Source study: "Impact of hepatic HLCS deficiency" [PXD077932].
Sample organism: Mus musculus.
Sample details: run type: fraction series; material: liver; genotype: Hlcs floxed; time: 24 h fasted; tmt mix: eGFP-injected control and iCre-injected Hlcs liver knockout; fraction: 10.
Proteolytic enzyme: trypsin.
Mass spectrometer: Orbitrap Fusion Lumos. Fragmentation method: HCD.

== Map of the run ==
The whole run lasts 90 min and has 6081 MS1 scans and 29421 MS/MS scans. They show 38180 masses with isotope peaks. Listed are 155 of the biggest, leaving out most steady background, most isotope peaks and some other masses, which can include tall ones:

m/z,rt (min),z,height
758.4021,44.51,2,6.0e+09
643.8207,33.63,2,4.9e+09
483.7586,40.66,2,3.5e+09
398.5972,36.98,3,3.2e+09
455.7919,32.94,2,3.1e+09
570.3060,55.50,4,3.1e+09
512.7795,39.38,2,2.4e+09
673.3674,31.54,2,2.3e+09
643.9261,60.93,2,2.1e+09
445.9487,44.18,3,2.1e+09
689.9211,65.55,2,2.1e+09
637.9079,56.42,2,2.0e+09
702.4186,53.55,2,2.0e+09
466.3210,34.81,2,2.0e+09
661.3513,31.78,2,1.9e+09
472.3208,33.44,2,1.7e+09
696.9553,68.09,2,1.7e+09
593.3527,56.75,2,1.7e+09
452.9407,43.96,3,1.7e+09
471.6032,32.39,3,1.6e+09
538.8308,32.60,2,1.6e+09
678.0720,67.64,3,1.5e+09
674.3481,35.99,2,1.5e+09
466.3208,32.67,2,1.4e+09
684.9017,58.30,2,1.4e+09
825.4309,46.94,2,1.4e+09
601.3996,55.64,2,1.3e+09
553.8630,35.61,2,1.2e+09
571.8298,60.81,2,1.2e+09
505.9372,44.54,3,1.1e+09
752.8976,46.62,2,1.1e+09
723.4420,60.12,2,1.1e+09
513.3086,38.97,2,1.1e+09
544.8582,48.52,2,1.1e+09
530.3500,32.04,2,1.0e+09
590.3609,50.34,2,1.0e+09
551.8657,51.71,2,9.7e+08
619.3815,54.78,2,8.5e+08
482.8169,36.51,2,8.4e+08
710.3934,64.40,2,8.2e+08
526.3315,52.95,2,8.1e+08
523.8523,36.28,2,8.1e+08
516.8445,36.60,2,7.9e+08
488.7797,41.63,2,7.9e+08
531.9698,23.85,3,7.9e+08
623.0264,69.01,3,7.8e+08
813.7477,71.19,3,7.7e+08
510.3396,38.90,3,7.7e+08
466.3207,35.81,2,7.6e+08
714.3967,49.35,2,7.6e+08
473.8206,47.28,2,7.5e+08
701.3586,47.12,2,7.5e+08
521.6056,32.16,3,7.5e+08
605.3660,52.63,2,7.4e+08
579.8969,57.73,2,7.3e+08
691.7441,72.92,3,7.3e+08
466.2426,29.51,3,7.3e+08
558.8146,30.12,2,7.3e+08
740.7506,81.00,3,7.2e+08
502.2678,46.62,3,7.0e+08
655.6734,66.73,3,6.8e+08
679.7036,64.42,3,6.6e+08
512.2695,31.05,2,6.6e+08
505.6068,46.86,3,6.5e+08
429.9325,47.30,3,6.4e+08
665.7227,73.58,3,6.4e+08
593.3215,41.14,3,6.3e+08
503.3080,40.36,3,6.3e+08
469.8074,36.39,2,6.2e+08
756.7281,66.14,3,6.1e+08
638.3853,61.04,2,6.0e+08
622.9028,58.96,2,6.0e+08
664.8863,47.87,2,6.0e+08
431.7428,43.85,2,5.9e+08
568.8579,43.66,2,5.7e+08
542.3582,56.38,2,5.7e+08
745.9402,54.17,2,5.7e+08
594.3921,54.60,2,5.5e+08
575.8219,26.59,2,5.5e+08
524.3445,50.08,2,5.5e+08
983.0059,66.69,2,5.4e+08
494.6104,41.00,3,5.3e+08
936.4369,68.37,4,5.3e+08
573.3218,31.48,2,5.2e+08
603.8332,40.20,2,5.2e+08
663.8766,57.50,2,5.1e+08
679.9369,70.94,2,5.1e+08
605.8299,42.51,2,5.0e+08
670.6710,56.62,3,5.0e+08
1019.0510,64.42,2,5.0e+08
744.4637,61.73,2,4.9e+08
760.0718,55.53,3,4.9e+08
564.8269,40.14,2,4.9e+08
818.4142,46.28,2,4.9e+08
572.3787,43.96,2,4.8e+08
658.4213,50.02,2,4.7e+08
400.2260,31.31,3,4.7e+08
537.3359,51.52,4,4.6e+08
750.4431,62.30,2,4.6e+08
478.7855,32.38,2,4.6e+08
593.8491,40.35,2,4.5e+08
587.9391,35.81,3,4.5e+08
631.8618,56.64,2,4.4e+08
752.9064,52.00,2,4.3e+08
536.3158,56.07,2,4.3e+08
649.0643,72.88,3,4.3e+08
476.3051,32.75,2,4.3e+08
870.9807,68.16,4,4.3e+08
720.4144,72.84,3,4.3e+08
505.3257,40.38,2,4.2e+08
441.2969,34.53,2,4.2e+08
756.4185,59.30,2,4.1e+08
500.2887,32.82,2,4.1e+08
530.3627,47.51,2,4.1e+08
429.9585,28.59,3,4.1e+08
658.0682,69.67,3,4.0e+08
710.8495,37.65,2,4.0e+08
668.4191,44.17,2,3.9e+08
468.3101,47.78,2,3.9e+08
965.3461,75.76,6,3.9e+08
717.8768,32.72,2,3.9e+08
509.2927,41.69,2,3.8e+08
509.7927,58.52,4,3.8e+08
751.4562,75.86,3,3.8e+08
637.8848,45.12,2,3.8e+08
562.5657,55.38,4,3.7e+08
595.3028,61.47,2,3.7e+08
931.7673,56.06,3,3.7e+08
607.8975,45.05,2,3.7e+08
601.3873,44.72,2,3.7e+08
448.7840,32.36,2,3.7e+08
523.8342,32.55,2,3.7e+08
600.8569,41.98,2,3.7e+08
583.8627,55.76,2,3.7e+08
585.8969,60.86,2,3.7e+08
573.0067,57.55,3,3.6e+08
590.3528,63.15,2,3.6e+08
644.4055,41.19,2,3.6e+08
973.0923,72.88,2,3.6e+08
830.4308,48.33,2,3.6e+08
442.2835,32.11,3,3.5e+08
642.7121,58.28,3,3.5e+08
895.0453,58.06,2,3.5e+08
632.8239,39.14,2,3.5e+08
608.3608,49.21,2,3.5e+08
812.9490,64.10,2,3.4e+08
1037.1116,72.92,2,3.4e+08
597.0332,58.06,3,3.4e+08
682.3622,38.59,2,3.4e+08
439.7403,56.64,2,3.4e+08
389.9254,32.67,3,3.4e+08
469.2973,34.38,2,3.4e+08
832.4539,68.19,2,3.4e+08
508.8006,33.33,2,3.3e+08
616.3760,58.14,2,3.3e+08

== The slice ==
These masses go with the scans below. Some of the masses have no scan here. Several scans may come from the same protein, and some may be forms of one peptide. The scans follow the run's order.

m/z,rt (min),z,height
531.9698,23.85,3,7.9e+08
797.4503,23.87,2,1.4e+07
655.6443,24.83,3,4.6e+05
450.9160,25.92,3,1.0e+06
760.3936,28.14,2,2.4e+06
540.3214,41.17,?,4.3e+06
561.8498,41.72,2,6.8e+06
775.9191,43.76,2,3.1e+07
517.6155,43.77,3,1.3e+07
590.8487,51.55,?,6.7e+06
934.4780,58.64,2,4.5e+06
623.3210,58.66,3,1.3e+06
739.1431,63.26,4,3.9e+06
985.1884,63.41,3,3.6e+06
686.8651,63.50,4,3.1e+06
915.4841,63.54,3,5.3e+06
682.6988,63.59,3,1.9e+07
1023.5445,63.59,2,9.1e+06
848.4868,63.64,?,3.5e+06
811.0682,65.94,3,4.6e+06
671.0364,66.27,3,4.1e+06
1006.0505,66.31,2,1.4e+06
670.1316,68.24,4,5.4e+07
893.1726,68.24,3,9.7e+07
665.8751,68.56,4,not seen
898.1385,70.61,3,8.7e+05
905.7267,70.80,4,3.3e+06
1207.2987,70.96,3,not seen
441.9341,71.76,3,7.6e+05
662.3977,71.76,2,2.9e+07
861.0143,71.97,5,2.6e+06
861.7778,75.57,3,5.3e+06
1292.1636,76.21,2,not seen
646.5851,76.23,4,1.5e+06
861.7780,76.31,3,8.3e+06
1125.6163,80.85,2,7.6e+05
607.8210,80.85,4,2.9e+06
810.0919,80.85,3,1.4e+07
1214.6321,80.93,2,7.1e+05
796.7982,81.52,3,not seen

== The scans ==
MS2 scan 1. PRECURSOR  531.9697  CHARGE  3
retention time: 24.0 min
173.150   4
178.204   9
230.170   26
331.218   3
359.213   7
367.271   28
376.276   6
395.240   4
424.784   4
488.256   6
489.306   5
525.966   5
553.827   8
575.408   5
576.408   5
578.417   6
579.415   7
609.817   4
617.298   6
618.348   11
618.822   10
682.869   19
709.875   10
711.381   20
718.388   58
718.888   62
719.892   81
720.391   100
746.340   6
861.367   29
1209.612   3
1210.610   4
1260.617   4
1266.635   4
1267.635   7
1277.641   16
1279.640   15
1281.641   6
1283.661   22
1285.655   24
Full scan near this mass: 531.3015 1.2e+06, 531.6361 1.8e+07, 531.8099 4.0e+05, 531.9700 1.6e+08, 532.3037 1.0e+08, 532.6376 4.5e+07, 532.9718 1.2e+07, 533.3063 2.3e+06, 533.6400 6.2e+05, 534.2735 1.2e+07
Assignment: (tmt)-EEEEDK(tmt)K(tmt)
How sure: near certain, 99%
Source protein: Calreticulin (Calr, P14211) (or a close relative)
Ions assigned: 230.170 = tag ion; 331.218 = a1; 359.213 = b1; 367.271 = y2^2+; 376.276 = y1; 424.784 = y3^2+; 488.256 = b2; 489.306 = y4^2+; 525.966 = p-H2O^3+; 553.827 = y5^2+; 609.817 = b6^2+; 617.298 = b3; 618.348 = y6^2+; 746.340 = b4; 861.367 = b5

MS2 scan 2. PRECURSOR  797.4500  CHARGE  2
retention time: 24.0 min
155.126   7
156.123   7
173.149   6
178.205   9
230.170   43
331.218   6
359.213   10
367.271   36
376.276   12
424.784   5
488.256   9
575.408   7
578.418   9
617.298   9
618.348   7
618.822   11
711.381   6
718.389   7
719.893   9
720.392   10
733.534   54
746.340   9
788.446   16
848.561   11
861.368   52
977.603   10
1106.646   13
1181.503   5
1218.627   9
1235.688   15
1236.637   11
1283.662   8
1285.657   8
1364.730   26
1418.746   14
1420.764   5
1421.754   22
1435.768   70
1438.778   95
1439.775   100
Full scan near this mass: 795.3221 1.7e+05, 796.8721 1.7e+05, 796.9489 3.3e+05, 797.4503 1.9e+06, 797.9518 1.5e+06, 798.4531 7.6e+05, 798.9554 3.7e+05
Same neutral mass as scan 1, in a different charge state and at about the same time. Shared peaks include scan 1's b1, b2, b3, b4, b5, y1 and y6^2+.
Assignment: (tmt)-EEEEDK(tmt)K(tmt)
How sure: near certain, 99%
Source protein: Calreticulin (Calr, P14211) (or a close relative)
Ions assigned: 230.170 = tag ion; 331.218 = a1; 359.213 = b1; 376.276 = y1; 488.256 = b2; 617.298 = b3; 618.348 = y6^2+; 733.534 = y2; 746.340 = b4; 788.446 = p-H2O^2+; 848.561 = y3; 861.368 = b5; 977.603 = y4; 1106.646 = y5; 1218.627 = b6; 1235.688 = y6

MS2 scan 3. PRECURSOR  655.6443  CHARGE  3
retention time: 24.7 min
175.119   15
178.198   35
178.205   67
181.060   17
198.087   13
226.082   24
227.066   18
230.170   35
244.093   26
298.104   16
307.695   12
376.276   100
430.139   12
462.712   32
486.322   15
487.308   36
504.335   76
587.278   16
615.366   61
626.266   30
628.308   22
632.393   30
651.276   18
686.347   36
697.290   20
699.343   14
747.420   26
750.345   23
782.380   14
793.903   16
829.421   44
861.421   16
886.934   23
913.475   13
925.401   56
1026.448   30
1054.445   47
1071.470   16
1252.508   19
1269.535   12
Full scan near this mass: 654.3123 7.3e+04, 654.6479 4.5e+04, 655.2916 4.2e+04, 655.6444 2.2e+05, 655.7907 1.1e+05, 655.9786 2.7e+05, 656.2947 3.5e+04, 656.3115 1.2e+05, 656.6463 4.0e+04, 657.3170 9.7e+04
Assignment: QDAQDRLDEM(ox)DQQK(tmt)
How sure: very likely, 90%
Source protein: Epidermal growth factor receptor substrate 15-like 1 (Eps15l1, Q60902)
Ions assigned: 226.082 = b2-H2O; 227.066 = b2-NH3; 230.170 = tag ion; 244.093 = b2; 298.104 = b3-NH3; 376.276 = y1; 462.712 = b8-H2O^2+; 486.322 = y2-H2O; 487.308 = y2-NH3; 504.335 = y2; 615.366 = y3-NH3; 632.393 = y3; 697.290 = b6-NH3; 747.420 = y4; 829.421 = y12-CH4SO^2+; 861.421 = y12^2+; 925.401 = b8-NH3; 1054.445 = b9-NH3; 1071.470 = b9; 1269.535 = b11-CH4SO

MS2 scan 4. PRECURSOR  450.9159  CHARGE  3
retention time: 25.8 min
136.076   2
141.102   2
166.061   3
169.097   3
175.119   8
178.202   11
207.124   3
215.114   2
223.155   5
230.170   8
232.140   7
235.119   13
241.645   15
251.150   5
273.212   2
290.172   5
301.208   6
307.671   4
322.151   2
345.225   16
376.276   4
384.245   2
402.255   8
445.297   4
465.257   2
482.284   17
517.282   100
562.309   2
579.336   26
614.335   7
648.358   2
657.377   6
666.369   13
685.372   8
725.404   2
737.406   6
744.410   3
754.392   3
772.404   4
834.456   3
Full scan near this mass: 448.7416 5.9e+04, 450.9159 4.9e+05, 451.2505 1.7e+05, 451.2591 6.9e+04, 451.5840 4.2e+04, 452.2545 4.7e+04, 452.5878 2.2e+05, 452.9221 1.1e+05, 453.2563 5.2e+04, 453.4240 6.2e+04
Assignment: (tmt)-ATDPASPHIGR
How sure: near certain, 99%
Source protein: Supervillin (Svil, Q8K4L3)
Ions assigned: 141.102 = PA-CO internal; 169.097 = PA internal; 175.119 = y1; 207.124 = PH-CO internal; 215.114 = y2-NH3; 223.155 = HI-CO internal; 230.170 = tag ion; 232.140 = y2; 235.119 = PH internal; 241.645 = y4^2+; 251.150 = HI internal; 273.212 = a1; 290.172 = y5^2+; 301.208 = b1; 322.151 = SPH internal; 345.225 = y3; 384.245 = b2-H2O; 402.255 = b2; 465.257 = y4-NH3; 482.284 = y4; 517.282 = b3; 562.309 = y5-NH3; 579.336 = y5; 614.335 = b4; 648.358 = y6-H2O; 657.377 = a5; 666.369 = y6; 685.372 = b5; 737.406 = y7; 744.410 = a6; 754.392 = b6-H2O; 772.404 = b6; 834.456 = y8

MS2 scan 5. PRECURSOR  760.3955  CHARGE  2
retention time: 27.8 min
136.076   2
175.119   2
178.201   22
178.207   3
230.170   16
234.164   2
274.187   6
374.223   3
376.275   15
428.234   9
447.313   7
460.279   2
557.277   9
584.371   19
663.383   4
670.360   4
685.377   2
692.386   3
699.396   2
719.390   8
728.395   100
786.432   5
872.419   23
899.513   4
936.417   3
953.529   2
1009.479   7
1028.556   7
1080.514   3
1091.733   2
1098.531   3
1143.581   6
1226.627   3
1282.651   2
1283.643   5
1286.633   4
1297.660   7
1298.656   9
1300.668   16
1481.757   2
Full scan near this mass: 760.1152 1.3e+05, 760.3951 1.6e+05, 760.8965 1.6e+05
Assignment: (tmt)-M(ox)DEISDHAK(tmt)
How sure: near certain, 99%
Source protein: Eukaryotic translation initiation factor 5 (Eif5, P59325)
Ions assigned: 230.170 = tag ion; 376.275 = y1; 428.234 = b2-CH4SO; 447.313 = y2; 557.277 = b3-CH4SO; 584.371 = y3; 670.360 = b4-CH4SO; 699.396 = y4; 728.395 = p-CH4SO^2+; 786.432 = y5; 872.419 = b6-CH4SO; 899.513 = y6; 936.417 = b6; 1009.479 = b7-CH4SO; 1028.556 = y7; 1080.514 = b8-CH4SO; 1143.581 = y8

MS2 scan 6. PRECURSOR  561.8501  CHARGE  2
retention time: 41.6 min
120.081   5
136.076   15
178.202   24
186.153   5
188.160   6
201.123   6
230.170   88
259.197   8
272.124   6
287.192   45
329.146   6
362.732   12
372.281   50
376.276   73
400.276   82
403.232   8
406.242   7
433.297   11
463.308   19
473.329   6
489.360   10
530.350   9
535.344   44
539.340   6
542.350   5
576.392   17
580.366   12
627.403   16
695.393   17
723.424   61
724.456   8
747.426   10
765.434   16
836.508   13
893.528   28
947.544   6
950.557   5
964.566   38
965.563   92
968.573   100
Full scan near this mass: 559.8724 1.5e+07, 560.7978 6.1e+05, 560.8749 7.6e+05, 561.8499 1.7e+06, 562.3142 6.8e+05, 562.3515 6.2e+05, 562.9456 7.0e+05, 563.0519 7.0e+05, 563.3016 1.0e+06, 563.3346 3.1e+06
Assignment: (tmt)-GLGVAHLAR
How sure: very likely, 90%
Source protein: Protein FAM110A (Fam110a, Q8R184)
Ions assigned: 230.170 = tag ion; 259.197 = a1; 287.192 = b1; 372.281 = a2; 400.276 = b2; 627.403 = b5; 723.424 = y7; 836.508 = y8

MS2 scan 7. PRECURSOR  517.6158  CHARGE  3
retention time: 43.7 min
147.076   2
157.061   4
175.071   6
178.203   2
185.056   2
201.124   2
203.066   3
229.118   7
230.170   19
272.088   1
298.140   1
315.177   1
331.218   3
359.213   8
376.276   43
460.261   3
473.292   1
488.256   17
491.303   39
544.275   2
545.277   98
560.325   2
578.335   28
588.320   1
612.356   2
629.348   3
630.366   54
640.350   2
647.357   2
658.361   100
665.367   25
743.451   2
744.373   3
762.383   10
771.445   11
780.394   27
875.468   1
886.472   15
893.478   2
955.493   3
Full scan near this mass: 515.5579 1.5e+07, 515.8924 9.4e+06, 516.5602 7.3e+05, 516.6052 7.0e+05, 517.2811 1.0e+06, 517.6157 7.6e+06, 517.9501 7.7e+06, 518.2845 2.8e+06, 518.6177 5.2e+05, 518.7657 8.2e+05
Assignment: (tmt)-EEGIIDSSDK(tmt)
How sure: near certain, 99%
Source protein: Eukaryotic translation initiation factor 5 (Eif5, P59325)
Ions assigned: 147.076 = SS-CO internal; 157.061 = SS-H2O internal; 175.071 = SS internal; 185.056 = DS-H2O internal; 201.124 = ID-CO internal; 203.066 = DS internal; 229.118 = ID internal; 230.170 = tag ion; 331.218 = a1; 359.213 = b1; 376.276 = y1; 460.261 = a2; 473.292 = y2-H2O; 488.256 = b2; 491.303 = y2; 545.277 = b3; 560.325 = y3-H2O; 578.335 = y3; 630.366 = a4; 640.350 = b4-H2O; 647.357 = y4-H2O; 658.361 = b4; 665.367 = y4; 743.451 = a5; 762.383 = y5-H2O; 771.445 = b5; 780.394 = y5; 875.468 = y6-H2O; 886.472 = b6; 893.478 = y6; 955.493 = b7-H2O

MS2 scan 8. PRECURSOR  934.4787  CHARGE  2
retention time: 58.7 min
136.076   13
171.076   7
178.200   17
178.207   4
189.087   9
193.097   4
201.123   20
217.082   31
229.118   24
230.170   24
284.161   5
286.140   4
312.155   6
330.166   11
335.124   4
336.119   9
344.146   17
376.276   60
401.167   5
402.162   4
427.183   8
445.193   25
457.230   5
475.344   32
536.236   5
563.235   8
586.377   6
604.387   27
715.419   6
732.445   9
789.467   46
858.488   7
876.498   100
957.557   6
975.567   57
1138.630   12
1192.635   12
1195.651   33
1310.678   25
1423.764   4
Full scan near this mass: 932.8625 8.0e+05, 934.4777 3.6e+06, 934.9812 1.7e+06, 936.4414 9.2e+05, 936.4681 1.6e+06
Assignment: TDLDLDGYVSGQEVK(tmt)
How sure: near certain, 99%
Source protein: Epidermal growth factor receptor substrate 15-like 1 (Eps15l1, Q60902)
Ions assigned: 136.076 = imm Y; 189.087 = a2; 201.123 = DL-CO internal; 217.082 = b2; 229.118 = DL internal; 230.170 = tag ion; 286.140 = LDG internal; 312.155 = b3-H2O; 330.166 = b3; 336.119 = DGY internal; 344.146 = DLD internal; 376.276 = y1; 401.167 = DLDG internal; 402.162 = SGQE internal; 427.183 = b4-H2O; 445.193 = b4; 457.230 = DLDL internal; 475.344 = y2; 586.377 = y3-H2O; 604.387 = y3; 715.419 = y4-NH3; 732.445 = y4; 789.467 = y5; 858.488 = y6-H2O; 876.498 = y6; 957.557 = y7-H2O; 975.567 = y7; 1138.630 = y8; 1195.651 = y9; 1310.678 = y10; 1423.764 = y11

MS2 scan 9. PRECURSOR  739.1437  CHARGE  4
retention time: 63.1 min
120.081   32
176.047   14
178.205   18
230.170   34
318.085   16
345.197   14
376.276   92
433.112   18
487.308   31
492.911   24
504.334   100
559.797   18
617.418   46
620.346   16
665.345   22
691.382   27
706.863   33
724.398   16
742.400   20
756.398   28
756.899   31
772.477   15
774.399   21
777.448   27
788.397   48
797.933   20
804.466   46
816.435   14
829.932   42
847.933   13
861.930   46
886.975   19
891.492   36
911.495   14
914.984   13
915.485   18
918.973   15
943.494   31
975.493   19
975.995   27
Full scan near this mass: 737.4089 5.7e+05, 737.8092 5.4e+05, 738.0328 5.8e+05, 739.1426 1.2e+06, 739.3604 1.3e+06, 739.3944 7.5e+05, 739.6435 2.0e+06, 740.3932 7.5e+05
Assignment: (tmt)-DYPRPIM(ox)PNM(ox)VFIGGINC(cam)LQK(tmt)
How sure: near certain, 99%
Source protein: UDP-glucuronosyltransferase 1A1 (Ugt1a1, Q63886)
Ions assigned: 120.081 = imm F; 230.170 = tag ion; 345.197 = b1; 376.276 = y1; 487.308 = y2-NH3; 504.334 = y2; 559.797 = b7^2+; 617.418 = y3; 665.345 = b9^2+; 777.448 = y4; 788.397 = b11^2+; 861.930 = b12^2+; 891.492 = y5; 975.493 = b15^2+; 975.995 = b15^2+ isotope

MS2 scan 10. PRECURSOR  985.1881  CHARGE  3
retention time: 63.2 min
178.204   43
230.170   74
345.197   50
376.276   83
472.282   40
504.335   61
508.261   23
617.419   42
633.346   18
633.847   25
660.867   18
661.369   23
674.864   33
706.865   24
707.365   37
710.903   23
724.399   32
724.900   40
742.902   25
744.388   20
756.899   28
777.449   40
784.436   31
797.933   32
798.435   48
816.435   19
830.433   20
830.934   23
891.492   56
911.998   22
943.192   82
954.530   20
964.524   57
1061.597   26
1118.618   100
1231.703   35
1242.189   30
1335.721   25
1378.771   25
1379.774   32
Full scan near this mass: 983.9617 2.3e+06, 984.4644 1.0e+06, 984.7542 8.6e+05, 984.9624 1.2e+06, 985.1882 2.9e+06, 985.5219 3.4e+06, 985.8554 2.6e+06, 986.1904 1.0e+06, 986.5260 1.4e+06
The same neutral mass as scan 9, at another charge and at about the same time. Recurring here: that scan's b1, y1, y2, y3, y4 and y5.
Assignment: (tmt)-DYPRPIM(ox)PNM(ox)VFIGGINC(cam)LQK(tmt)
How sure: near certain, 99%
Source protein: UDP-glucuronosyltransferase 1A1 (Ugt1a1, Q63886)
Ions assigned: 230.170 = tag ion; 345.197 = b1; 376.276 = y1; 504.335 = y2; 508.261 = b2; 617.419 = y3; 744.388 = b4-NH3; 777.449 = y4; 891.492 = y5; 954.530 = b6-NH3; 1061.597 = y7; 1118.618 = y8; 1231.703 = y9; 1378.771 = y10; 1379.774 = y10 isotope

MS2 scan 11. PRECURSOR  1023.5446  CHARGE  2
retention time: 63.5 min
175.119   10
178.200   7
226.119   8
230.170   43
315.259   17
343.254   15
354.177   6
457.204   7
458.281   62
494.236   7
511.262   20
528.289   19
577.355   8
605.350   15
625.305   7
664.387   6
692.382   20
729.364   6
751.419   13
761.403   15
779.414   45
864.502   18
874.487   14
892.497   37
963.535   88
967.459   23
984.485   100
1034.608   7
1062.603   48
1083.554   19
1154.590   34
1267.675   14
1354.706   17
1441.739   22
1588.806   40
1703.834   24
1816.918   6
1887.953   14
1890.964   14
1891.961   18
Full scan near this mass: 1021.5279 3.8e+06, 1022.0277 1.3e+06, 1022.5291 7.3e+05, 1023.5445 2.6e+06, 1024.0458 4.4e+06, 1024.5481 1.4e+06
Assignment: (tmt)-IDFSSIAVPGTSNPQQR
How sure: near certain, 99%
Source protein: Protein DDI1 homolog 2 (Ddi2, A2ADY9)
Ions assigned: 175.119 = y1; 226.119 = PQ internal; 230.170 = tag ion; 315.259 = a1; 343.254 = b1; 354.177 = PQQ internal; 457.204 = PGTSN internal; 458.281 = b2; 511.262 = y4-NH3; 528.289 = y4; 577.355 = a3; 605.350 = b3; 625.305 = y5-NH3; 664.387 = a4; 692.382 = b4; 729.364 = y6; 751.419 = a5; 761.403 = b5-H2O; 779.414 = b5; 864.502 = a6; 874.487 = b6-H2O; 892.497 = b6; 963.535 = b7; 967.459 = y9-NH3; 984.485 = y9; 1034.608 = a8; 1062.603 = b8; 1083.554 = y10; 1154.590 = y11; 1267.675 = y12; 1354.706 = y13; 1441.739 = y14; 1588.806 = y15; 1703.834 = y16

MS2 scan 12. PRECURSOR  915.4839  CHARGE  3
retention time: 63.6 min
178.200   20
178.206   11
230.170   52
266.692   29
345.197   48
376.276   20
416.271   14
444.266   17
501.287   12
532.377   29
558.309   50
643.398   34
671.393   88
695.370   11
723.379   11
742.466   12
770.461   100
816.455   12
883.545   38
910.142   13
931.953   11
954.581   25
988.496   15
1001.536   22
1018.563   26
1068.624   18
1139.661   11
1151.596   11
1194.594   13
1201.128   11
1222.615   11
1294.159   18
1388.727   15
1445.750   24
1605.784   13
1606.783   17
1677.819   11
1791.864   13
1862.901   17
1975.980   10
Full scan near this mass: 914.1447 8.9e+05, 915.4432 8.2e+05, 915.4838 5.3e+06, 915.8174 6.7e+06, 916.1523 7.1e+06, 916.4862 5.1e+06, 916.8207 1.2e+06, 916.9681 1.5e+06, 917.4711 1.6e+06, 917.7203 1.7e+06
Assignment: (tmt)-DVGGIVLANAC(cam)GPC(cam)IGQWDRK(tmt)
How sure: near certain, 99%
Source protein: Aconitate hydratase, mitochondrial (Aco2, Q99KI0)
Ions assigned: 230.170 = tag ion; 266.692 = y2^2+; 345.197 = b1; 376.276 = y1; 416.271 = a2; 444.266 = b2; 501.287 = b3; 532.377 = y2; 558.309 = b4; 643.398 = a5; 671.393 = b5; 723.379 = y10^2+; 742.466 = a6; 770.461 = b6; 816.455 = y4-NH3; 883.545 = b7; 954.581 = b8; 1001.536 = y6-NH3; 1018.563 = y6; 1068.624 = b9; 1139.661 = b10; 1388.727 = y9; 1445.750 = y10; 1605.784 = y11; 1606.783 = y11 isotope

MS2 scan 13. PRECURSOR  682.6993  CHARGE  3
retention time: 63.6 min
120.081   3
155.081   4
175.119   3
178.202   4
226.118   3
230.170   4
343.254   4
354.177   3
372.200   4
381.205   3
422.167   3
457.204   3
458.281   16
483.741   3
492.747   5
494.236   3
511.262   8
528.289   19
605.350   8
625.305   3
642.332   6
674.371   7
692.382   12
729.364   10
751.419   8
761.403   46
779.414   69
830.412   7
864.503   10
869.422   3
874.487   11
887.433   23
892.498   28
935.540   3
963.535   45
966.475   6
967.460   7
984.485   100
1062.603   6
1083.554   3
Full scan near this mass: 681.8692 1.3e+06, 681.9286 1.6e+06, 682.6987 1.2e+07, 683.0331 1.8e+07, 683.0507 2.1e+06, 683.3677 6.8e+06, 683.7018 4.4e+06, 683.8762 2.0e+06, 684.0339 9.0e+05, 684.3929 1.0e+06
Same neutral mass as scan 11, in a different charge state and at about the same time. Recurring here: that scan's b6, b7, b8, y1, y4, y6, y9 and y10.
Assignment: (tmt)-IDFSSIAVPGTSNPQQR
How sure: near certain, 99%
Source protein: Protein DDI1 homolog 2 (Ddi2, A2ADY9)
Ions assigned: 120.081 = imm F; 155.081 = PG internal; 175.119 = y1; 226.118 = PQ internal; 230.170 = tag ion; 343.254 = b1; 354.177 = PQQ internal; 457.204 = PGTSN internal; 458.281 = b2; 483.741 = y9-H2O^2+; 492.747 = y9^2+; 511.262 = y4-NH3; 528.289 = y4; 605.350 = b3; 625.305 = y5-NH3; 642.332 = y5; 674.371 = b4-H2O; 692.382 = b4; 729.364 = y6; 751.419 = a5; 761.403 = b5-H2O; 779.414 = b5; 830.412 = y7; 864.503 = a6; 869.422 = y8-H2O; 874.487 = b6-H2O; 887.433 = y8; 892.498 = b6; 935.540 = a7; 963.535 = b7; 966.475 = y9-H2O; 967.460 = y9-NH3; 984.485 = y9; 1062.603 = b8; 1083.554 = y10

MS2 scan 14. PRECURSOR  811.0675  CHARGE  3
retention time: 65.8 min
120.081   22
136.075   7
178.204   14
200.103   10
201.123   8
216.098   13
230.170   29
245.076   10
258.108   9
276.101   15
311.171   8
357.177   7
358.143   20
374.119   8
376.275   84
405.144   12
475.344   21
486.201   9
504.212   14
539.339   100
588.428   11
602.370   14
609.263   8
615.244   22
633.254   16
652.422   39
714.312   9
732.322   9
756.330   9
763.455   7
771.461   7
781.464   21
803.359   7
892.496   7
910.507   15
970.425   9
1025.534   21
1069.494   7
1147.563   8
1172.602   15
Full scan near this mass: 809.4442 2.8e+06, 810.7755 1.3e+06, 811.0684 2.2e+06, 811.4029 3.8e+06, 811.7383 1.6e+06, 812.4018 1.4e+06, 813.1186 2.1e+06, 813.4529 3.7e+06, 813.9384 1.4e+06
Assignment: EVM(ox)QEVAQLSQFDEELYK(tmt)
How sure: near certain, 99%
Source protein: Serine--tRNA ligase, cytoplasmic (Sars1, P26638)
Ions assigned: 120.081 = imm F; 136.075 = imm Y; 200.103 = AQ internal; 201.123 = a2; 216.098 = SQ internal; 230.170 = tag ion; 245.076 = DE internal; 258.108 = QE internal; 276.101 = M(ox)Q internal; 357.177 = QEV internal; 358.143 = b3-H2O; 374.119 = DEE internal; 376.275 = y1; 405.144 = M(ox)QE internal; 486.201 = b4-H2O; 504.212 = b4; 539.339 = y2; 615.244 = b5-H2O; 633.254 = b5; 652.422 = y3; 714.312 = b6-H2O; 732.322 = b6; 763.455 = y4-H2O; 781.464 = y4; 803.359 = b7; 892.496 = y5-H2O; 910.507 = y5; 1025.534 = y6; 1172.602 = y7

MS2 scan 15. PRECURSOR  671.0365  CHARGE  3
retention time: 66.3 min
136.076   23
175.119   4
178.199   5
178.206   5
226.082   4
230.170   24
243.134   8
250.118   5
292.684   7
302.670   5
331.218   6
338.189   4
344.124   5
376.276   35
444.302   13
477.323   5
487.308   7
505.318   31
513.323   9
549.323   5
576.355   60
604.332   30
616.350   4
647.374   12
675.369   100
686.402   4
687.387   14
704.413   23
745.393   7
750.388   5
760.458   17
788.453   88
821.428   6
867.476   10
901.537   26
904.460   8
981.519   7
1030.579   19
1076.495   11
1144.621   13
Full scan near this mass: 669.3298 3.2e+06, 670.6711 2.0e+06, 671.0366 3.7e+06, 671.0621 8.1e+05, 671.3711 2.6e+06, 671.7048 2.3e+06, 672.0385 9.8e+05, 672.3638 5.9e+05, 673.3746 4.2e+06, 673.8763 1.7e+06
Assignment: (tmt)-TIC(cam)AILENYQAEK(tmt)
How sure: near certain, 99%
Source protein: Serine--tRNA ligase, cytoplasmic (Sars1, P26638)
Ions assigned: 136.076 = imm Y; 230.170 = tag ion; 243.134 = LE internal; 331.218 = b1; 376.276 = y1; 444.302 = b2; 487.308 = y2-H2O; 505.318 = y2; 576.355 = y3; 604.332 = b3; 647.374 = a4; 675.369 = b4; 686.402 = y4-H2O; 687.387 = y4-NH3; 704.413 = y4; 760.458 = a5; 788.453 = b5; 867.476 = y5; 901.537 = b6; 981.519 = y6; 1030.579 = b7; 1144.621 = b8

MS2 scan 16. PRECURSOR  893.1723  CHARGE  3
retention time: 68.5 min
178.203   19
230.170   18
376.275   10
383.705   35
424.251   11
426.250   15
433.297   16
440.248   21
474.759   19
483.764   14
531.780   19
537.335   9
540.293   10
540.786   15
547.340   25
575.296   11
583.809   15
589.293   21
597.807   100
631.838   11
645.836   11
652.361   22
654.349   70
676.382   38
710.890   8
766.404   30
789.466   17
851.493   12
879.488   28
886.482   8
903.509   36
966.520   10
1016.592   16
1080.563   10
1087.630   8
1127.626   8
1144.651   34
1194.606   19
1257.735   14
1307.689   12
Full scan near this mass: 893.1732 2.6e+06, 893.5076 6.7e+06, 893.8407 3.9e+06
Assignment: (tmt)-GHLDNISNNLLIGAINIENGK(tmt)
How sure: near certain, 99%
Source protein: Aconitate hydratase, mitochondrial (Aco2, Q99KI0)
Ions assigned: 230.170 = tag ion; 376.275 = y1; 383.705 = b5^2+; 424.251 = b2; 433.297 = y2; 440.248 = b6^2+; 474.759 = b7-H2O^2+; 483.764 = b7^2+; 531.780 = b8-H2O^2+; 537.335 = b3; 540.786 = b8^2+; 547.340 = y3; 589.293 = b9-NH3^2+; 597.807 = b9^2+; 645.836 = b10-NH3^2+; 652.361 = b4; 654.349 = b10^2+; 676.382 = y4; 710.890 = b11^2+; 766.404 = b5; 789.466 = y5; 851.493 = a6; 879.488 = b6; 886.482 = y6-NH3; 903.509 = y6; 966.520 = b7; 1016.592 = y7; 1080.563 = b8; 1087.630 = y8; 1127.626 = y19^2+; 1144.651 = y9; 1194.606 = b9; 1257.735 = y10; 1307.689 = b10

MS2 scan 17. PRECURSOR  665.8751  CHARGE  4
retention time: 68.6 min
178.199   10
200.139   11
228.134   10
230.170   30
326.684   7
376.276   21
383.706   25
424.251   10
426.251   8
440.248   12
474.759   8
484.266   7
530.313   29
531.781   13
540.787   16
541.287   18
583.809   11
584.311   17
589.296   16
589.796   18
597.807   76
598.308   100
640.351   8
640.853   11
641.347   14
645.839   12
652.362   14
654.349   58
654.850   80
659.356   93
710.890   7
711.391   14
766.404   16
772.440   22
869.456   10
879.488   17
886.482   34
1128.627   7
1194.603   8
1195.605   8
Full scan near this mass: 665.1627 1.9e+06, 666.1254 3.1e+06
Against scan 16, this peptide measures about 17.02 Da lighter. Recurring here: scan 16's b6, b6^2+, b8^2+, b9, b9^2+, b10^2+, b11^2+ and y1. Moved by the same mass: that scan's y3 to 530.313, y4 to 659.356, y5 to 772.440, y6 to 886.482.
Assignment: (tmt)-GHLDNISNNLLIGAINIEN(-nh3)GK(tmt)
How sure: likely, 75%
Source protein: Aconitate hydratase, mitochondrial (Aco2, Q99KI0), if the peptide is right
Ions assigned: 200.139 = NI-CO internal; 228.134 = NI internal; 230.170 = tag ion; 326.684 = b4^2+; 376.276 = y1; 383.706 = b5^2+; 424.251 = b2; 440.248 = b6^2+; 474.759 = b7-H2O^2+; 530.313 = y3; 531.781 = b8-H2O^2+; 540.787 = b8^2+; 541.287 = b8^2+ isotope; 589.296 = b9-NH3^2+; 589.796 = b9-NH3^2+ isotope; 597.807 = b9^2+; 598.308 = b9^2+ isotope; 641.347 = y4-H2O; 645.839 = b10-NH3^2+; 652.362 = b4; 654.349 = b10^2+; 654.850 = b10^2+ isotope; 659.356 = y4; 710.890 = b11^2+; 766.404 = b5; 772.440 = y5; 869.456 = y6-NH3; 879.488 = b6; 886.482 = y6; 1194.603 = b9; 1195.605 = b9 isotope

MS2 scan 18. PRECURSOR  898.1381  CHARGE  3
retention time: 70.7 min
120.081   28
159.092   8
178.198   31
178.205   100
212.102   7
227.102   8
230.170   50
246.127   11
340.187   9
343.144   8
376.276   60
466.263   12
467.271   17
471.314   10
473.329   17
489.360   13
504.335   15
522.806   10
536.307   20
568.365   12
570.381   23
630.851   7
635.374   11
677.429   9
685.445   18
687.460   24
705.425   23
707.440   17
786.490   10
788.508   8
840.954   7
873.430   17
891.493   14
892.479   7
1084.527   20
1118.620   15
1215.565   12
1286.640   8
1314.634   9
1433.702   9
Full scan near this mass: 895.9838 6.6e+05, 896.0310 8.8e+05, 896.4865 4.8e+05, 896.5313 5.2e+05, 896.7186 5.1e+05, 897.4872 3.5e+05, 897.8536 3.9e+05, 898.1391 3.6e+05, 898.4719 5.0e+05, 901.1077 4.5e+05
Against scan 10, this peptide measures about 261.15 Da lighter. The peaks in common include that scan's y1, y2, y5 and y8.
Assignment: DYPRPIMPNMVFIGGINC(cam)LQK(tmt)
How sure: very likely, 90%
Source protein: UDP-glucuronosyltransferase 1A1 (Ugt1a1, Q63886)
Ions assigned: 120.081 = imm F; 230.170 = tag ion; 343.144 = MPN internal; 376.276 = y1; 504.335 = y2; 873.430 = b7; 891.493 = y5; 1084.527 = b9; 1118.620 = y8; 1215.565 = b10; 1286.640 = a11; 1314.634 = b11

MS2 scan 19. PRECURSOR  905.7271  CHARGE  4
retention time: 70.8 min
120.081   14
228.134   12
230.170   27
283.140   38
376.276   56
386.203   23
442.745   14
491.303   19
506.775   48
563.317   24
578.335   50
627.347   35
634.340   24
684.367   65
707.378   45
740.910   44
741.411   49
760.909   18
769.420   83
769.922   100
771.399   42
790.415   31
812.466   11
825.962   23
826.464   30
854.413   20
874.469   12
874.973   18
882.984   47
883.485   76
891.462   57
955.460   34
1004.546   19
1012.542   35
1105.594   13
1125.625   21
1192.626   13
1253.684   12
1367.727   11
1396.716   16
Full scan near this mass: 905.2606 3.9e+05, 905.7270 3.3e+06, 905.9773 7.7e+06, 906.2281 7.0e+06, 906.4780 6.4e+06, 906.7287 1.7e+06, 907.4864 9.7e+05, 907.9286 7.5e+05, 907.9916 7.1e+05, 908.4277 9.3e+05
Assignment: (tmt)-FQEHLQLQNLGINPANIGFSTLTM(ox)ESDK(tmt)
How sure: near certain, 99%
Source protein: Clathrin heavy chain 1 (Cltc, Q68FD5)
Ions assigned: 120.081 = imm F; 228.134 = NL internal; 230.170 = tag ion; 283.140 = NPA internal; 376.276 = y1; 386.203 = b4^2+; 442.745 = b5^2+; 491.303 = y2; 506.775 = b6^2+; 563.317 = b7^2+; 578.335 = y3; 627.347 = b8^2+; 634.340 = b3; 684.367 = b9^2+; 707.378 = y4; 740.910 = b10^2+; 741.411 = b10^2+ isotope; 760.909 = b11-NH3^2+; 769.420 = b11^2+; 769.922 = b11^2+ isotope; 771.399 = b4; 790.415 = y5-CH4SO; 825.962 = b12^2+; 826.464 = b12^2+ isotope; 854.413 = y5; 874.469 = b13-NH3^2+; 874.973 = b13-NH3^2+ isotope; 882.984 = b13^2+; 883.485 = b13^2+ isotope; 891.462 = y6-CH4SO; 955.460 = y6; 1004.546 = y7-CH4SO; 1012.542 = b6; 1105.594 = y8-CH4SO; 1125.625 = b7; 1192.626 = y9-CH4SO; 1253.684 = b8; 1367.727 = b9; 1396.716 = y11-CH4SO

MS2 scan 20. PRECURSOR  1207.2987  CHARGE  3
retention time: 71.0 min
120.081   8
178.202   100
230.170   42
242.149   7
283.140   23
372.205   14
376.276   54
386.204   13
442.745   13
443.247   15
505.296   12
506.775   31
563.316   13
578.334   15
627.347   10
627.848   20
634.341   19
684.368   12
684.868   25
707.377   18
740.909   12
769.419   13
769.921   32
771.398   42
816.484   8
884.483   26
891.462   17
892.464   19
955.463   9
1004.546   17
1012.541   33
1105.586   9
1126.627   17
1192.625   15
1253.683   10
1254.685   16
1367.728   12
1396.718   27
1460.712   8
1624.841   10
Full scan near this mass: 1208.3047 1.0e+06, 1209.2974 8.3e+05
The same neutral mass as scan 19, at another charge and at about the same time. Shared peaks include that scan's b9, b9^2+, b10^2+, b11^2+, y1, y3, y4 and y6.
Assignment: (tmt)-FQEHLQLQNLGINPANIGFSTLTM(ox)ESDK(tmt)
How sure: near certain, 99%
Source protein: Clathrin heavy chain 1 (Cltc, Q68FD5)
Ions assigned: 120.081 = imm F; 230.170 = tag ion; 242.149 = LQ internal; 283.140 = NPA internal; 376.276 = y1; 386.204 = b4^2+; 442.745 = b5^2+; 505.296 = b2; 506.775 = b6^2+; 563.316 = b7^2+; 578.334 = y3; 627.347 = b8^2+; 634.341 = b3; 684.368 = b9^2+; 707.377 = y4; 740.909 = b10^2+; 769.419 = b11^2+; 771.398 = b4; 884.483 = b5; 891.462 = y6-CH4SO; 892.464 = y6-CH4SO isotope; 955.463 = y6; 1004.546 = y7-CH4SO; 1012.541 = b6; 1105.586 = y8-CH4SO; 1192.625 = y9-CH4SO; 1253.683 = b8; 1367.728 = b9; 1396.718 = y11-CH4SO; 1460.712 = y11

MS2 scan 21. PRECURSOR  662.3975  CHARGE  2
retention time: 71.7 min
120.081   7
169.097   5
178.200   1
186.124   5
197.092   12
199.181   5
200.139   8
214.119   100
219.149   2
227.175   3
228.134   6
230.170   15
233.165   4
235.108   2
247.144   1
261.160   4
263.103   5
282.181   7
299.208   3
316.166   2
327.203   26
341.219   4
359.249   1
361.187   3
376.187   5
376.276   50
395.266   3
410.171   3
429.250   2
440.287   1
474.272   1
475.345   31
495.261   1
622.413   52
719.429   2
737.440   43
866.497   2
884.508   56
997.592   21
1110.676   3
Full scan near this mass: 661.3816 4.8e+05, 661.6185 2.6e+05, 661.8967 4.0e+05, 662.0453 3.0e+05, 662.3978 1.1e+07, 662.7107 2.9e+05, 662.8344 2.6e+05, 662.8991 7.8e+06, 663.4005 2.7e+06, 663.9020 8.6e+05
Assignment: VNILFDFVK(tmt)
How sure: near certain, 99%
Source protein: Eukaryotic translation initiation factor 5 (Eif5, P59325)
Ions assigned: 120.081 = imm F; 186.124 = a2; 197.092 = b2-NH3; 199.181 = IL-CO internal; 200.139 = NI-CO internal; 214.119 = b2; 219.149 = FV-CO internal; 227.175 = IL internal; 228.134 = NI internal; 230.170 = tag ion; 233.165 = LF-CO internal; 235.108 = FD-CO internal; 247.144 = FV internal; 261.160 = LF internal; 263.103 = FD internal; 299.208 = a3; 327.203 = b3; 341.219 = NIL internal; 359.249 = y1-NH3; 376.187 = LFD internal; 376.276 = y1; 410.171 = FDF internal; 440.287 = b4; 475.345 = y2; 622.413 = y3; 719.429 = y4-H2O; 737.440 = y4; 866.497 = y5-H2O; 884.508 = y5; 997.592 = y6; 1110.676 = y7

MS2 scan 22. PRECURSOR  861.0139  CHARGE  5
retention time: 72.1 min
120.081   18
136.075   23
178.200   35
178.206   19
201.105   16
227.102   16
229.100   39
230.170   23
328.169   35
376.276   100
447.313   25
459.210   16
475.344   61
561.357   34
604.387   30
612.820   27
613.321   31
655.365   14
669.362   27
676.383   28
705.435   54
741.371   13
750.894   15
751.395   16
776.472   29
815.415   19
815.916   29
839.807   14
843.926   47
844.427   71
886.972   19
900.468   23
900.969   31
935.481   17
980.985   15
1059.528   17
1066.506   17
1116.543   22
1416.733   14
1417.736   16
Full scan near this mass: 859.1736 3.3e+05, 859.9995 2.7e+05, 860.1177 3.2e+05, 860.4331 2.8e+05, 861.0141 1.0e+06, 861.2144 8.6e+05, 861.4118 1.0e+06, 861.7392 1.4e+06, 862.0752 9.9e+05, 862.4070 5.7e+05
Assignment: (tmt)-AFITHSGSHGIYEGIC(cam)N(deam)GVPMVMMPLFGDQM(ox)DNAK(tmt) selected as M+1
How sure: likely, 80%
Source protein: UDP-glucuronosyltransferase 1A1 (Ugt1a1, Q63886) (or a close relative), if the peptide is right
Ions assigned: 120.081 = imm F; 136.075 = imm Y; 230.170 = tag ion; 328.169 = VPM internal; 376.276 = y1; 447.313 = y2; 459.210 = PMVM internal; 561.357 = b3; 612.820 = b10^2+; 613.321 = b10^2+ isotope; 669.362 = b11^2+; 676.383 = y4; 750.894 = b12^2+; 751.395 = b12^2+ isotope; 815.415 = b13^2+; 815.916 = b13^2+ isotope; 843.926 = b14^2+; 844.427 = b14^2+ isotope; 900.468 = b15^2+; 900.969 = b15^2+ isotope; 1059.528 = y8-CH4SO; 1066.506 = y7; 1416.733 = y11-CH4SO; 1417.736 = y11-CH4SO isotope

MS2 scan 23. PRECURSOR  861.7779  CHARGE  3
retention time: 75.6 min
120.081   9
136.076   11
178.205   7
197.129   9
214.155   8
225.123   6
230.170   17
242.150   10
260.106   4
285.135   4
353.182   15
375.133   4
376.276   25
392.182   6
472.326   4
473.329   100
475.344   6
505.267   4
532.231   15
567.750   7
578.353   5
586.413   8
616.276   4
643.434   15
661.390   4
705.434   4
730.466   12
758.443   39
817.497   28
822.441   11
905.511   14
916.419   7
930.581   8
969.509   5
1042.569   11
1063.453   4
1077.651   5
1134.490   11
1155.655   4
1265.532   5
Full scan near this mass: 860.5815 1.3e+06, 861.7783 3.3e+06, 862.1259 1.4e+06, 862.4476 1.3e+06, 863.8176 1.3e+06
Assignment: VAMQDATAQM(ox)AMLQFISSGLPK(tmt)
How sure: near certain, 99%
Source protein: Aconitate hydratase, mitochondrial (Aco2, Q99KI0)
Ions assigned: 120.081 = imm F; 214.155 = LQ-CO internal; 230.170 = tag ion; 242.150 = LQ internal; 260.106 = MQ internal; 375.133 = MQD internal; 376.276 = y1; 473.329 = y2; 586.413 = y3; 616.276 = b6; 643.434 = y4; 730.466 = y5; 817.497 = y6; 916.419 = b9; 930.581 = y7; 1063.453 = b10; 1077.651 = y8; 1134.490 = b11; 1265.532 = b12

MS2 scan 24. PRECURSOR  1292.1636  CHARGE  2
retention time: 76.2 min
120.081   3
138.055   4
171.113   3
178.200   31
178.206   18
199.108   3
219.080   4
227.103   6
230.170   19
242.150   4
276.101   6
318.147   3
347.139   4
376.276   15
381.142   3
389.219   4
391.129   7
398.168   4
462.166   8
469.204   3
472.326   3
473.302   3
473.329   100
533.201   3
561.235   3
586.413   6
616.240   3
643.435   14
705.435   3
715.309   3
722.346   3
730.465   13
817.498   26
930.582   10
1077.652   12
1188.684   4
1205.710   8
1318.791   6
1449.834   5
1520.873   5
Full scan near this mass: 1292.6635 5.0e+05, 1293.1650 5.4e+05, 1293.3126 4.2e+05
The same neutral mass as scan 23, at another charge. A modification may sit on another residue here, which would move the fragments between the two sites. The peaks in common include that scan's y1, y2, y3, y4, y5, y6, y7 and y8.
Assignment: VAM(ox)QDATAQMAMLQFISSGLPK(tmt)
How sure: near certain, 99%
Source protein: Aconitate hydratase, mitochondrial (Aco2, Q99KI0)
Ions assigned: 120.081 = imm F; 171.113 = b2; 219.080 = AM(ox) internal; 230.170 = tag ion; 242.150 = LQ internal; 276.101 = M(ox)Q internal; 318.147 = b3; 347.139 = AM(ox)Q internal; 376.276 = y1; 389.219 = LQF internal; 391.129 = M(ox)QD internal; 462.166 = AM(ox)QD internal; 473.329 = y2; 561.235 = b5; 586.413 = y3; 643.435 = y4; 715.309 = b7-H2O; 730.465 = y5; 817.498 = y6; 930.582 = y7; 1077.652 = y8; 1188.684 = y9-NH3; 1205.710 = y9; 1318.791 = y10; 1449.834 = y11; 1520.873 = y12

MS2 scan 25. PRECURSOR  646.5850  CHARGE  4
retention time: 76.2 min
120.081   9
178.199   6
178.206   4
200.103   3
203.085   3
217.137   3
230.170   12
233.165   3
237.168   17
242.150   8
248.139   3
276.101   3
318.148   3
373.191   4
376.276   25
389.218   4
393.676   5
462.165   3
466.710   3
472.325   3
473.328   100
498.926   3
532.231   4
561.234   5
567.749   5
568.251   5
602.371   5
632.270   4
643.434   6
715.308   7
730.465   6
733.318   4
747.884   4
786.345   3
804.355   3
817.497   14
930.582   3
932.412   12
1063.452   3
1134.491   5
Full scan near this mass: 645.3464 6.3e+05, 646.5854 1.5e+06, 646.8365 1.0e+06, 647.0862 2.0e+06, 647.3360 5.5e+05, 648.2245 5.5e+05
The same neutral mass as scan 23, at another charge. A modification may sit on another residue here, which would move the fragments between the two sites. Shared peaks include scan 23's b10, b11, y1, y2, y4, y5, y6 and y7.
Assignment: VAM(ox)QDATAQMAMLQFISSGLPK(tmt)
How sure: near certain, 99%
Source protein: Aconitate hydratase, mitochondrial (Aco2, Q99KI0)
Ions assigned: 120.081 = imm F; 200.103 = AQ internal; 203.085 = MA internal; 230.170 = tag ion; 237.168 = y2^2+; 242.150 = LQ internal; 276.101 = M(ox)Q internal; 318.148 = b3; 373.191 = MLQ internal; 376.276 = y1; 389.218 = LQF internal; 462.165 = AM(ox)QD internal; 473.328 = y2; 561.234 = b5; 632.270 = b6; 643.434 = y4; 715.308 = b7-H2O; 730.465 = y5; 733.318 = b7; 786.345 = b8-H2O; 804.355 = b8; 817.497 = y6; 930.582 = y7; 932.412 = b9; 1063.452 = b10; 1134.491 = b11

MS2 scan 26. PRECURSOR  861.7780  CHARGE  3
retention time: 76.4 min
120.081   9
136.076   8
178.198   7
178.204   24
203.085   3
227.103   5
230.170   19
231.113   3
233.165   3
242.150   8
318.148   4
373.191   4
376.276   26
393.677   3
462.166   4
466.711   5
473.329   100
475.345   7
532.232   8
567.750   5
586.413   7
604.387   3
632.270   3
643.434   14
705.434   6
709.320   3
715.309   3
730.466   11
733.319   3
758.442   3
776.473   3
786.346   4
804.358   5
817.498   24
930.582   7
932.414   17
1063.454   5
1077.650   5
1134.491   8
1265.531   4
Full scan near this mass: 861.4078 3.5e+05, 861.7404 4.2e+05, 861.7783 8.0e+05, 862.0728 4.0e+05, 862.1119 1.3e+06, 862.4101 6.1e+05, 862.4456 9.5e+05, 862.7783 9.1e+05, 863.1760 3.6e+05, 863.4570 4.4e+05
Same precursor as scan 23. A modification may sit on another residue here, which would move the fragments between the two sites. The peaks in common include that scan's y1, y2, y3, y4, y5, y6, y7 and y8.
Assignment: VAM(ox)QDATAQMAMLQFISSGLPK(tmt)
How sure: near certain, 99%
Source protein: Aconitate hydratase, mitochondrial (Aco2, Q99KI0)
Ions assigned: 120.081 = imm F; 203.085 = MA internal; 230.170 = tag ion; 242.150 = LQ internal; 318.148 = b3; 373.191 = MLQ internal; 376.276 = y1; 462.166 = AM(ox)QD internal; 473.329 = y2; 586.413 = y3; 632.270 = b6; 643.434 = y4; 715.309 = b7-H2O; 730.466 = y5; 733.319 = b7; 786.346 = b8-H2O; 804.358 = b8; 817.498 = y6; 930.582 = y7; 932.414 = b9; 1063.454 = b10; 1077.650 = y8; 1134.491 = b11; 1265.531 = b12

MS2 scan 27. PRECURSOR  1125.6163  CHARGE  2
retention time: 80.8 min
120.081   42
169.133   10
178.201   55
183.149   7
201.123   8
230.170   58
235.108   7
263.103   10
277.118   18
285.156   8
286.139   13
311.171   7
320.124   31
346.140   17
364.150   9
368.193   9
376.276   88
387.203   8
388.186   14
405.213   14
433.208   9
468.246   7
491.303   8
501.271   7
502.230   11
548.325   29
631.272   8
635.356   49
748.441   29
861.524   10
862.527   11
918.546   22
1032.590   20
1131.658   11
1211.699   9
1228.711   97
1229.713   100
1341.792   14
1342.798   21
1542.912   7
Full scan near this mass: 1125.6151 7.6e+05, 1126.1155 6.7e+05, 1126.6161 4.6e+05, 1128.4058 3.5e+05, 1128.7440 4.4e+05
Assignment: FDGIFESLLPVNGLLSGDK(tmt)
How sure: near certain, 99%
Source protein: Epidermal growth factor receptor substrate 15-like 1 (Eps15l1, Q60902)
Ions assigned: 120.081 = imm F; 201.123 = SL internal; 230.170 = tag ion; 235.108 = a2; 263.103 = b2; 277.118 = FE internal; 285.156 = NGL internal; 286.139 = DGI internal; 311.171 = PVN internal; 320.124 = b3; 346.140 = FES-H2O internal; 364.150 = FES internal; 368.193 = PVNG internal; 376.276 = y1; 405.213 = a4; 433.208 = b4; 491.303 = y2; 548.325 = y3; 635.356 = y4; 748.441 = y5; 861.524 = y6; 862.527 = y6 isotope; 918.546 = y7; 1032.590 = y8; 1131.658 = y9; 1228.711 = y10; 1229.713 = y10 isotope; 1341.792 = y11; 1342.798 = y11 isotope

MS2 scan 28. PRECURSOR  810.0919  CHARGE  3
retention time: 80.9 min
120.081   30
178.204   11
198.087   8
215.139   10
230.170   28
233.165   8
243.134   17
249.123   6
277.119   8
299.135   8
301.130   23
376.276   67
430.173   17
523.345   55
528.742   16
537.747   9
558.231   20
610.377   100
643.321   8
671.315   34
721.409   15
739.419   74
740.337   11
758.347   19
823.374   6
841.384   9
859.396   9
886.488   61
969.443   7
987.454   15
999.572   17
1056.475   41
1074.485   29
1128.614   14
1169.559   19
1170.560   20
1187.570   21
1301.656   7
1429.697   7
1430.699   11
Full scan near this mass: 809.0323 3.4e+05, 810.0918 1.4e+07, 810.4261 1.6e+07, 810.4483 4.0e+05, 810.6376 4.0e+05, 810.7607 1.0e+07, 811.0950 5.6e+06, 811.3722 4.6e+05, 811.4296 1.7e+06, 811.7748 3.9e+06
Assignment: YHEQLSTQSLIELFESFK(tmt)
How sure: near certain, 99%
Source protein: Clathrin heavy chain 1 (Cltc, Q68FD5)
Ions assigned: 120.081 = imm F; 215.139 = IE-CO internal; 230.170 = tag ion; 243.134 = IE internal; 249.123 = FE-CO internal; 277.119 = FE internal; 301.130 = b2; 376.276 = y1; 430.173 = b3; 523.345 = y2; 528.742 = b9-H2O^2+; 537.747 = b9^2+; 558.231 = b4; 610.377 = y3; 643.321 = a5; 671.315 = b5; 721.409 = y10^2+; 739.419 = y4; 740.337 = b6-H2O; 758.347 = b6; 841.384 = b7-H2O; 859.396 = b7; 886.488 = y5; 969.443 = b8-H2O; 987.454 = b8; 999.572 = y6; 1056.475 = b9-H2O; 1074.485 = b9; 1128.614 = y7; 1169.559 = b10-H2O; 1170.560 = b10-H2O isotope; 1187.570 = b10; 1429.697 = b12; 1430.699 = b12 isotope

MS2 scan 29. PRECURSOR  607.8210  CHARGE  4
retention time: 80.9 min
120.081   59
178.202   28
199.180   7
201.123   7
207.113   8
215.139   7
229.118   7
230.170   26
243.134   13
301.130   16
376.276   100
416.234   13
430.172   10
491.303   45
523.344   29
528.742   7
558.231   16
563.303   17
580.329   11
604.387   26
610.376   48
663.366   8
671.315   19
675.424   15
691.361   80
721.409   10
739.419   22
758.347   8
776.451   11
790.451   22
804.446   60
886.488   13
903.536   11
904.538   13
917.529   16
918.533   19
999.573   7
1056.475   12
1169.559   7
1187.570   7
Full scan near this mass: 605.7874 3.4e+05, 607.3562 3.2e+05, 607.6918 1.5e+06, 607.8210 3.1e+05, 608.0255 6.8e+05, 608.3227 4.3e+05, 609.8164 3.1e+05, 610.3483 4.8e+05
Same neutral mass as scan 28, at another charge and at about the same time. Recurring here: that scan's b10, y1, y2, y3, y4, y5, y6 and y10^2+.
Assignment: YHEQLSTQSLIELFESFK(tmt)
How sure: near certain, 99%
Source protein: Clathrin heavy chain 1 (Cltc, Q68FD5)
Ions assigned: 120.081 = imm F; 201.123 = LS internal; 215.139 = IE-CO internal; 230.170 = tag ion; 243.134 = IE internal; 301.130 = b2; 376.276 = y1; 430.172 = b3; 523.344 = y2; 528.742 = b9-H2O^2+; 558.231 = b4; 610.376 = y3; 671.315 = b5; 721.409 = y10^2+; 739.419 = y4; 758.347 = b6; 886.488 = y5; 999.573 = y6; 1056.475 = b9-H2O; 1169.559 = b10-H2O; 1187.570 = b10

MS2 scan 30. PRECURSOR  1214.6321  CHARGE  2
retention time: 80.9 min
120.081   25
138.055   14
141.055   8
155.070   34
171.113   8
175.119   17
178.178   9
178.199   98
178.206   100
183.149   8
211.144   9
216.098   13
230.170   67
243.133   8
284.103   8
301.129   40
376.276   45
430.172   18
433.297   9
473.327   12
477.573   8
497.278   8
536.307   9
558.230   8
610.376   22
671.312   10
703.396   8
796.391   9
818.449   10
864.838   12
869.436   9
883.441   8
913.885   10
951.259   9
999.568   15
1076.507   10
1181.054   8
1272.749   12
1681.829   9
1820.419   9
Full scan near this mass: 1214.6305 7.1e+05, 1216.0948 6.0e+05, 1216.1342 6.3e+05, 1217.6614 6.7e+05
Same neutral mass as scan 28, at another charge and at about the same time. Recurring here: that scan's b2, b3, b4, b5, y1, y3 and y6.
Assignment: YHEQLSTQSLIELFESFK(tmt)
How sure: very likely, 90%
Source protein: Clathrin heavy chain 1 (Cltc, Q68FD5)
Ions assigned: 120.081 = imm F; 230.170 = tag ion; 301.129 = b2; 376.276 = y1; 430.172 = b3; 558.230 = b4; 610.376 = y3; 671.312 = b5; 999.568 = y6

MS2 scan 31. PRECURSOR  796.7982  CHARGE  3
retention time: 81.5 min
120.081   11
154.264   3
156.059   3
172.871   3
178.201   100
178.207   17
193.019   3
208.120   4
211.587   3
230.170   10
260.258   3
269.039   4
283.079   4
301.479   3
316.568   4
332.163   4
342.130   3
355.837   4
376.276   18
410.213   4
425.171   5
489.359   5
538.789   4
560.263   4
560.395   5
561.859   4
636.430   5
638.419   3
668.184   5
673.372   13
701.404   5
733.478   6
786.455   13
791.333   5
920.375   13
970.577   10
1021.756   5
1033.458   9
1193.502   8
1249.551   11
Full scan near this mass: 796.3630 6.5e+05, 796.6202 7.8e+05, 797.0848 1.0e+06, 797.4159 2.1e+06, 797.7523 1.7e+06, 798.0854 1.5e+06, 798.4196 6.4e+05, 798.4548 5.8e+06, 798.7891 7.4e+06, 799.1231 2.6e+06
Assignment: none found

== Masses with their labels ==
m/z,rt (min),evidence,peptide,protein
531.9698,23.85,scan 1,(tmt)-EEEEDK(tmt)K(tmt),Calr (or a close relative)
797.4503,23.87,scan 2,(tmt)-EEEEDK(tmt)K(tmt),Calr (or a close relative)
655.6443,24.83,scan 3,QDAQDRLDEM(ox)DQQK(tmt),Eps15l1
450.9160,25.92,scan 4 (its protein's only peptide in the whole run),(tmt)-ATDPASPHIGR,Svil (rests on one peptide)
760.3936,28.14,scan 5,(tmt)-M(ox)DEISDHAK(tmt),Eif5
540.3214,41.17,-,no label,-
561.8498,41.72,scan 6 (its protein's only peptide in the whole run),(tmt)-GLGVAHLAR,Fam110a (rests on one peptide)
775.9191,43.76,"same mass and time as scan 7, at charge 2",(tmt)-EEGIIDSSDK(tmt),Eif5
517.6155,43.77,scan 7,(tmt)-EEGIIDSSDK(tmt),Eif5
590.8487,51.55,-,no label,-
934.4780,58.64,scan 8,TDLDLDGYVSGQEVK(tmt),Eps15l1
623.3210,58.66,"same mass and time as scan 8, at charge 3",TDLDLDGYVSGQEVK(tmt),Eps15l1
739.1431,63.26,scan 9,(tmt)-DYPRPIM(ox)PNM(ox)VFIGGINC(cam)LQK(tmt),Ugt1a1
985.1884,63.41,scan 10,(tmt)-DYPRPIM(ox)PNM(ox)VFIGGINC(cam)LQK(tmt),Ugt1a1
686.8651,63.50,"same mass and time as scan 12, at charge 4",(tmt)-DVGGIVLANAC(cam)GPC(cam)IGQWDRK(tmt),Aco2
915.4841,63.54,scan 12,(tmt)-DVGGIVLANAC(cam)GPC(cam)IGQWDRK(tmt),Aco2
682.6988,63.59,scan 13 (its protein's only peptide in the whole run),(tmt)-IDFSSIAVPGTSNPQQR,Ddi2 (rests on one peptide)
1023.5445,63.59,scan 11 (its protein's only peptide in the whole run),(tmt)-IDFSSIAVPGTSNPQQR,Ddi2 (rests on one peptide)
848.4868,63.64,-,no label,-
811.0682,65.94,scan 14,EVM(ox)QEVAQLSQFDEELYK(tmt),Sars1
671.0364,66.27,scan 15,(tmt)-TIC(cam)AILENYQAEK(tmt),Sars1
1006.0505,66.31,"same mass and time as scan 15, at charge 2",(tmt)-TIC(cam)AILENYQAEK(tmt),Sars1
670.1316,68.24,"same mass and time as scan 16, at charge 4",(tmt)-GHLDNISNNLLIGAINIENGK(tmt),Aco2
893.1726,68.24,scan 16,(tmt)-GHLDNISNNLLIGAINIENGK(tmt),Aco2
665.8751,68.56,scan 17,(tmt)-GHLDNISNNLLIGAINIEN(-nh3)GK(tmt) (uncertain),"Aco2, if the peptide is right"
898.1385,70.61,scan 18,DYPRPIMPNMVFIGGINC(cam)LQK(tmt),Ugt1a1
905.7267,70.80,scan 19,(tmt)-FQEHLQLQNLGINPANIGFSTLTM(ox)ESDK(tmt),Cltc
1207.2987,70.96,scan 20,(tmt)-FQEHLQLQNLGINPANIGFSTLTM(ox)ESDK(tmt),Cltc
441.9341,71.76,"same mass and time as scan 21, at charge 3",VNILFDFVK(tmt),Eif5
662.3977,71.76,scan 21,VNILFDFVK(tmt),Eif5
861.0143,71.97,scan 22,(tmt)-AFITHSGSHGIYEGIC(cam)N(deam)GVPMVMMPLFGDQM(ox)DNAK(tmt) selected as M+1 (uncertain),"Ugt1a1 (or a close relative), if the peptide is right"
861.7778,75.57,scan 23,VAMQDATAQM(ox)AMLQFISSGLPK(tmt),Aco2
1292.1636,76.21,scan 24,VAM(ox)QDATAQMAMLQFISSGLPK(tmt),Aco2
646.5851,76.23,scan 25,VAM(ox)QDATAQMAMLQFISSGLPK(tmt),Aco2
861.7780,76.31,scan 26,VAM(ox)QDATAQMAMLQFISSGLPK(tmt),Aco2
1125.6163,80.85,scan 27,FDGIFESLLPVNGLLSGDK(tmt),Eps15l1
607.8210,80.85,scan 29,YHEQLSTQSLIELFESFK(tmt),Cltc
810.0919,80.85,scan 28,YHEQLSTQSLIELFESFK(tmt),Cltc
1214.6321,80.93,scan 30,YHEQLSTQSLIELFESFK(tmt),Cltc
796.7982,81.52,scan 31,no label,-

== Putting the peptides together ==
- Scans 3, 8 and 27: 3 peptides of Epidermal growth factor receptor substrate 15-like 1 (Eps15l1, Q60902). These scans cover residues 131-149, 284-298 and 441-454 of its 907 residues.
- Scans 5, 7 and 21: 3 peptides of Eukaryotic translation initiation factor 5 (Eif5, P59325). These scans cover residues 214-222, 238-246 and 250-259 of its 429 residues.
- Scans 12, 16, 23, 24, 25 and 26: 3 peptides of Aconitate hydratase, mitochondrial (Aco2, Q99KI0). These scans cover residues 96-117, 438-458 and 608-628 of its 780 residues. Scan 17 may belong here too.
- Scans 14 and 15: 2 peptides of Serine--tRNA ligase, cytoplasmic (Sars1, P26638). These scans cover residues 232-249 and 436-448 of its 512 residues.
- Scans 19, 20, 28, 29 and 30: 2 peptides of Clathrin heavy chain 1 (Cltc, Q68FD5). These scans cover residues 9-36 and 689-706 of its 1675 residues.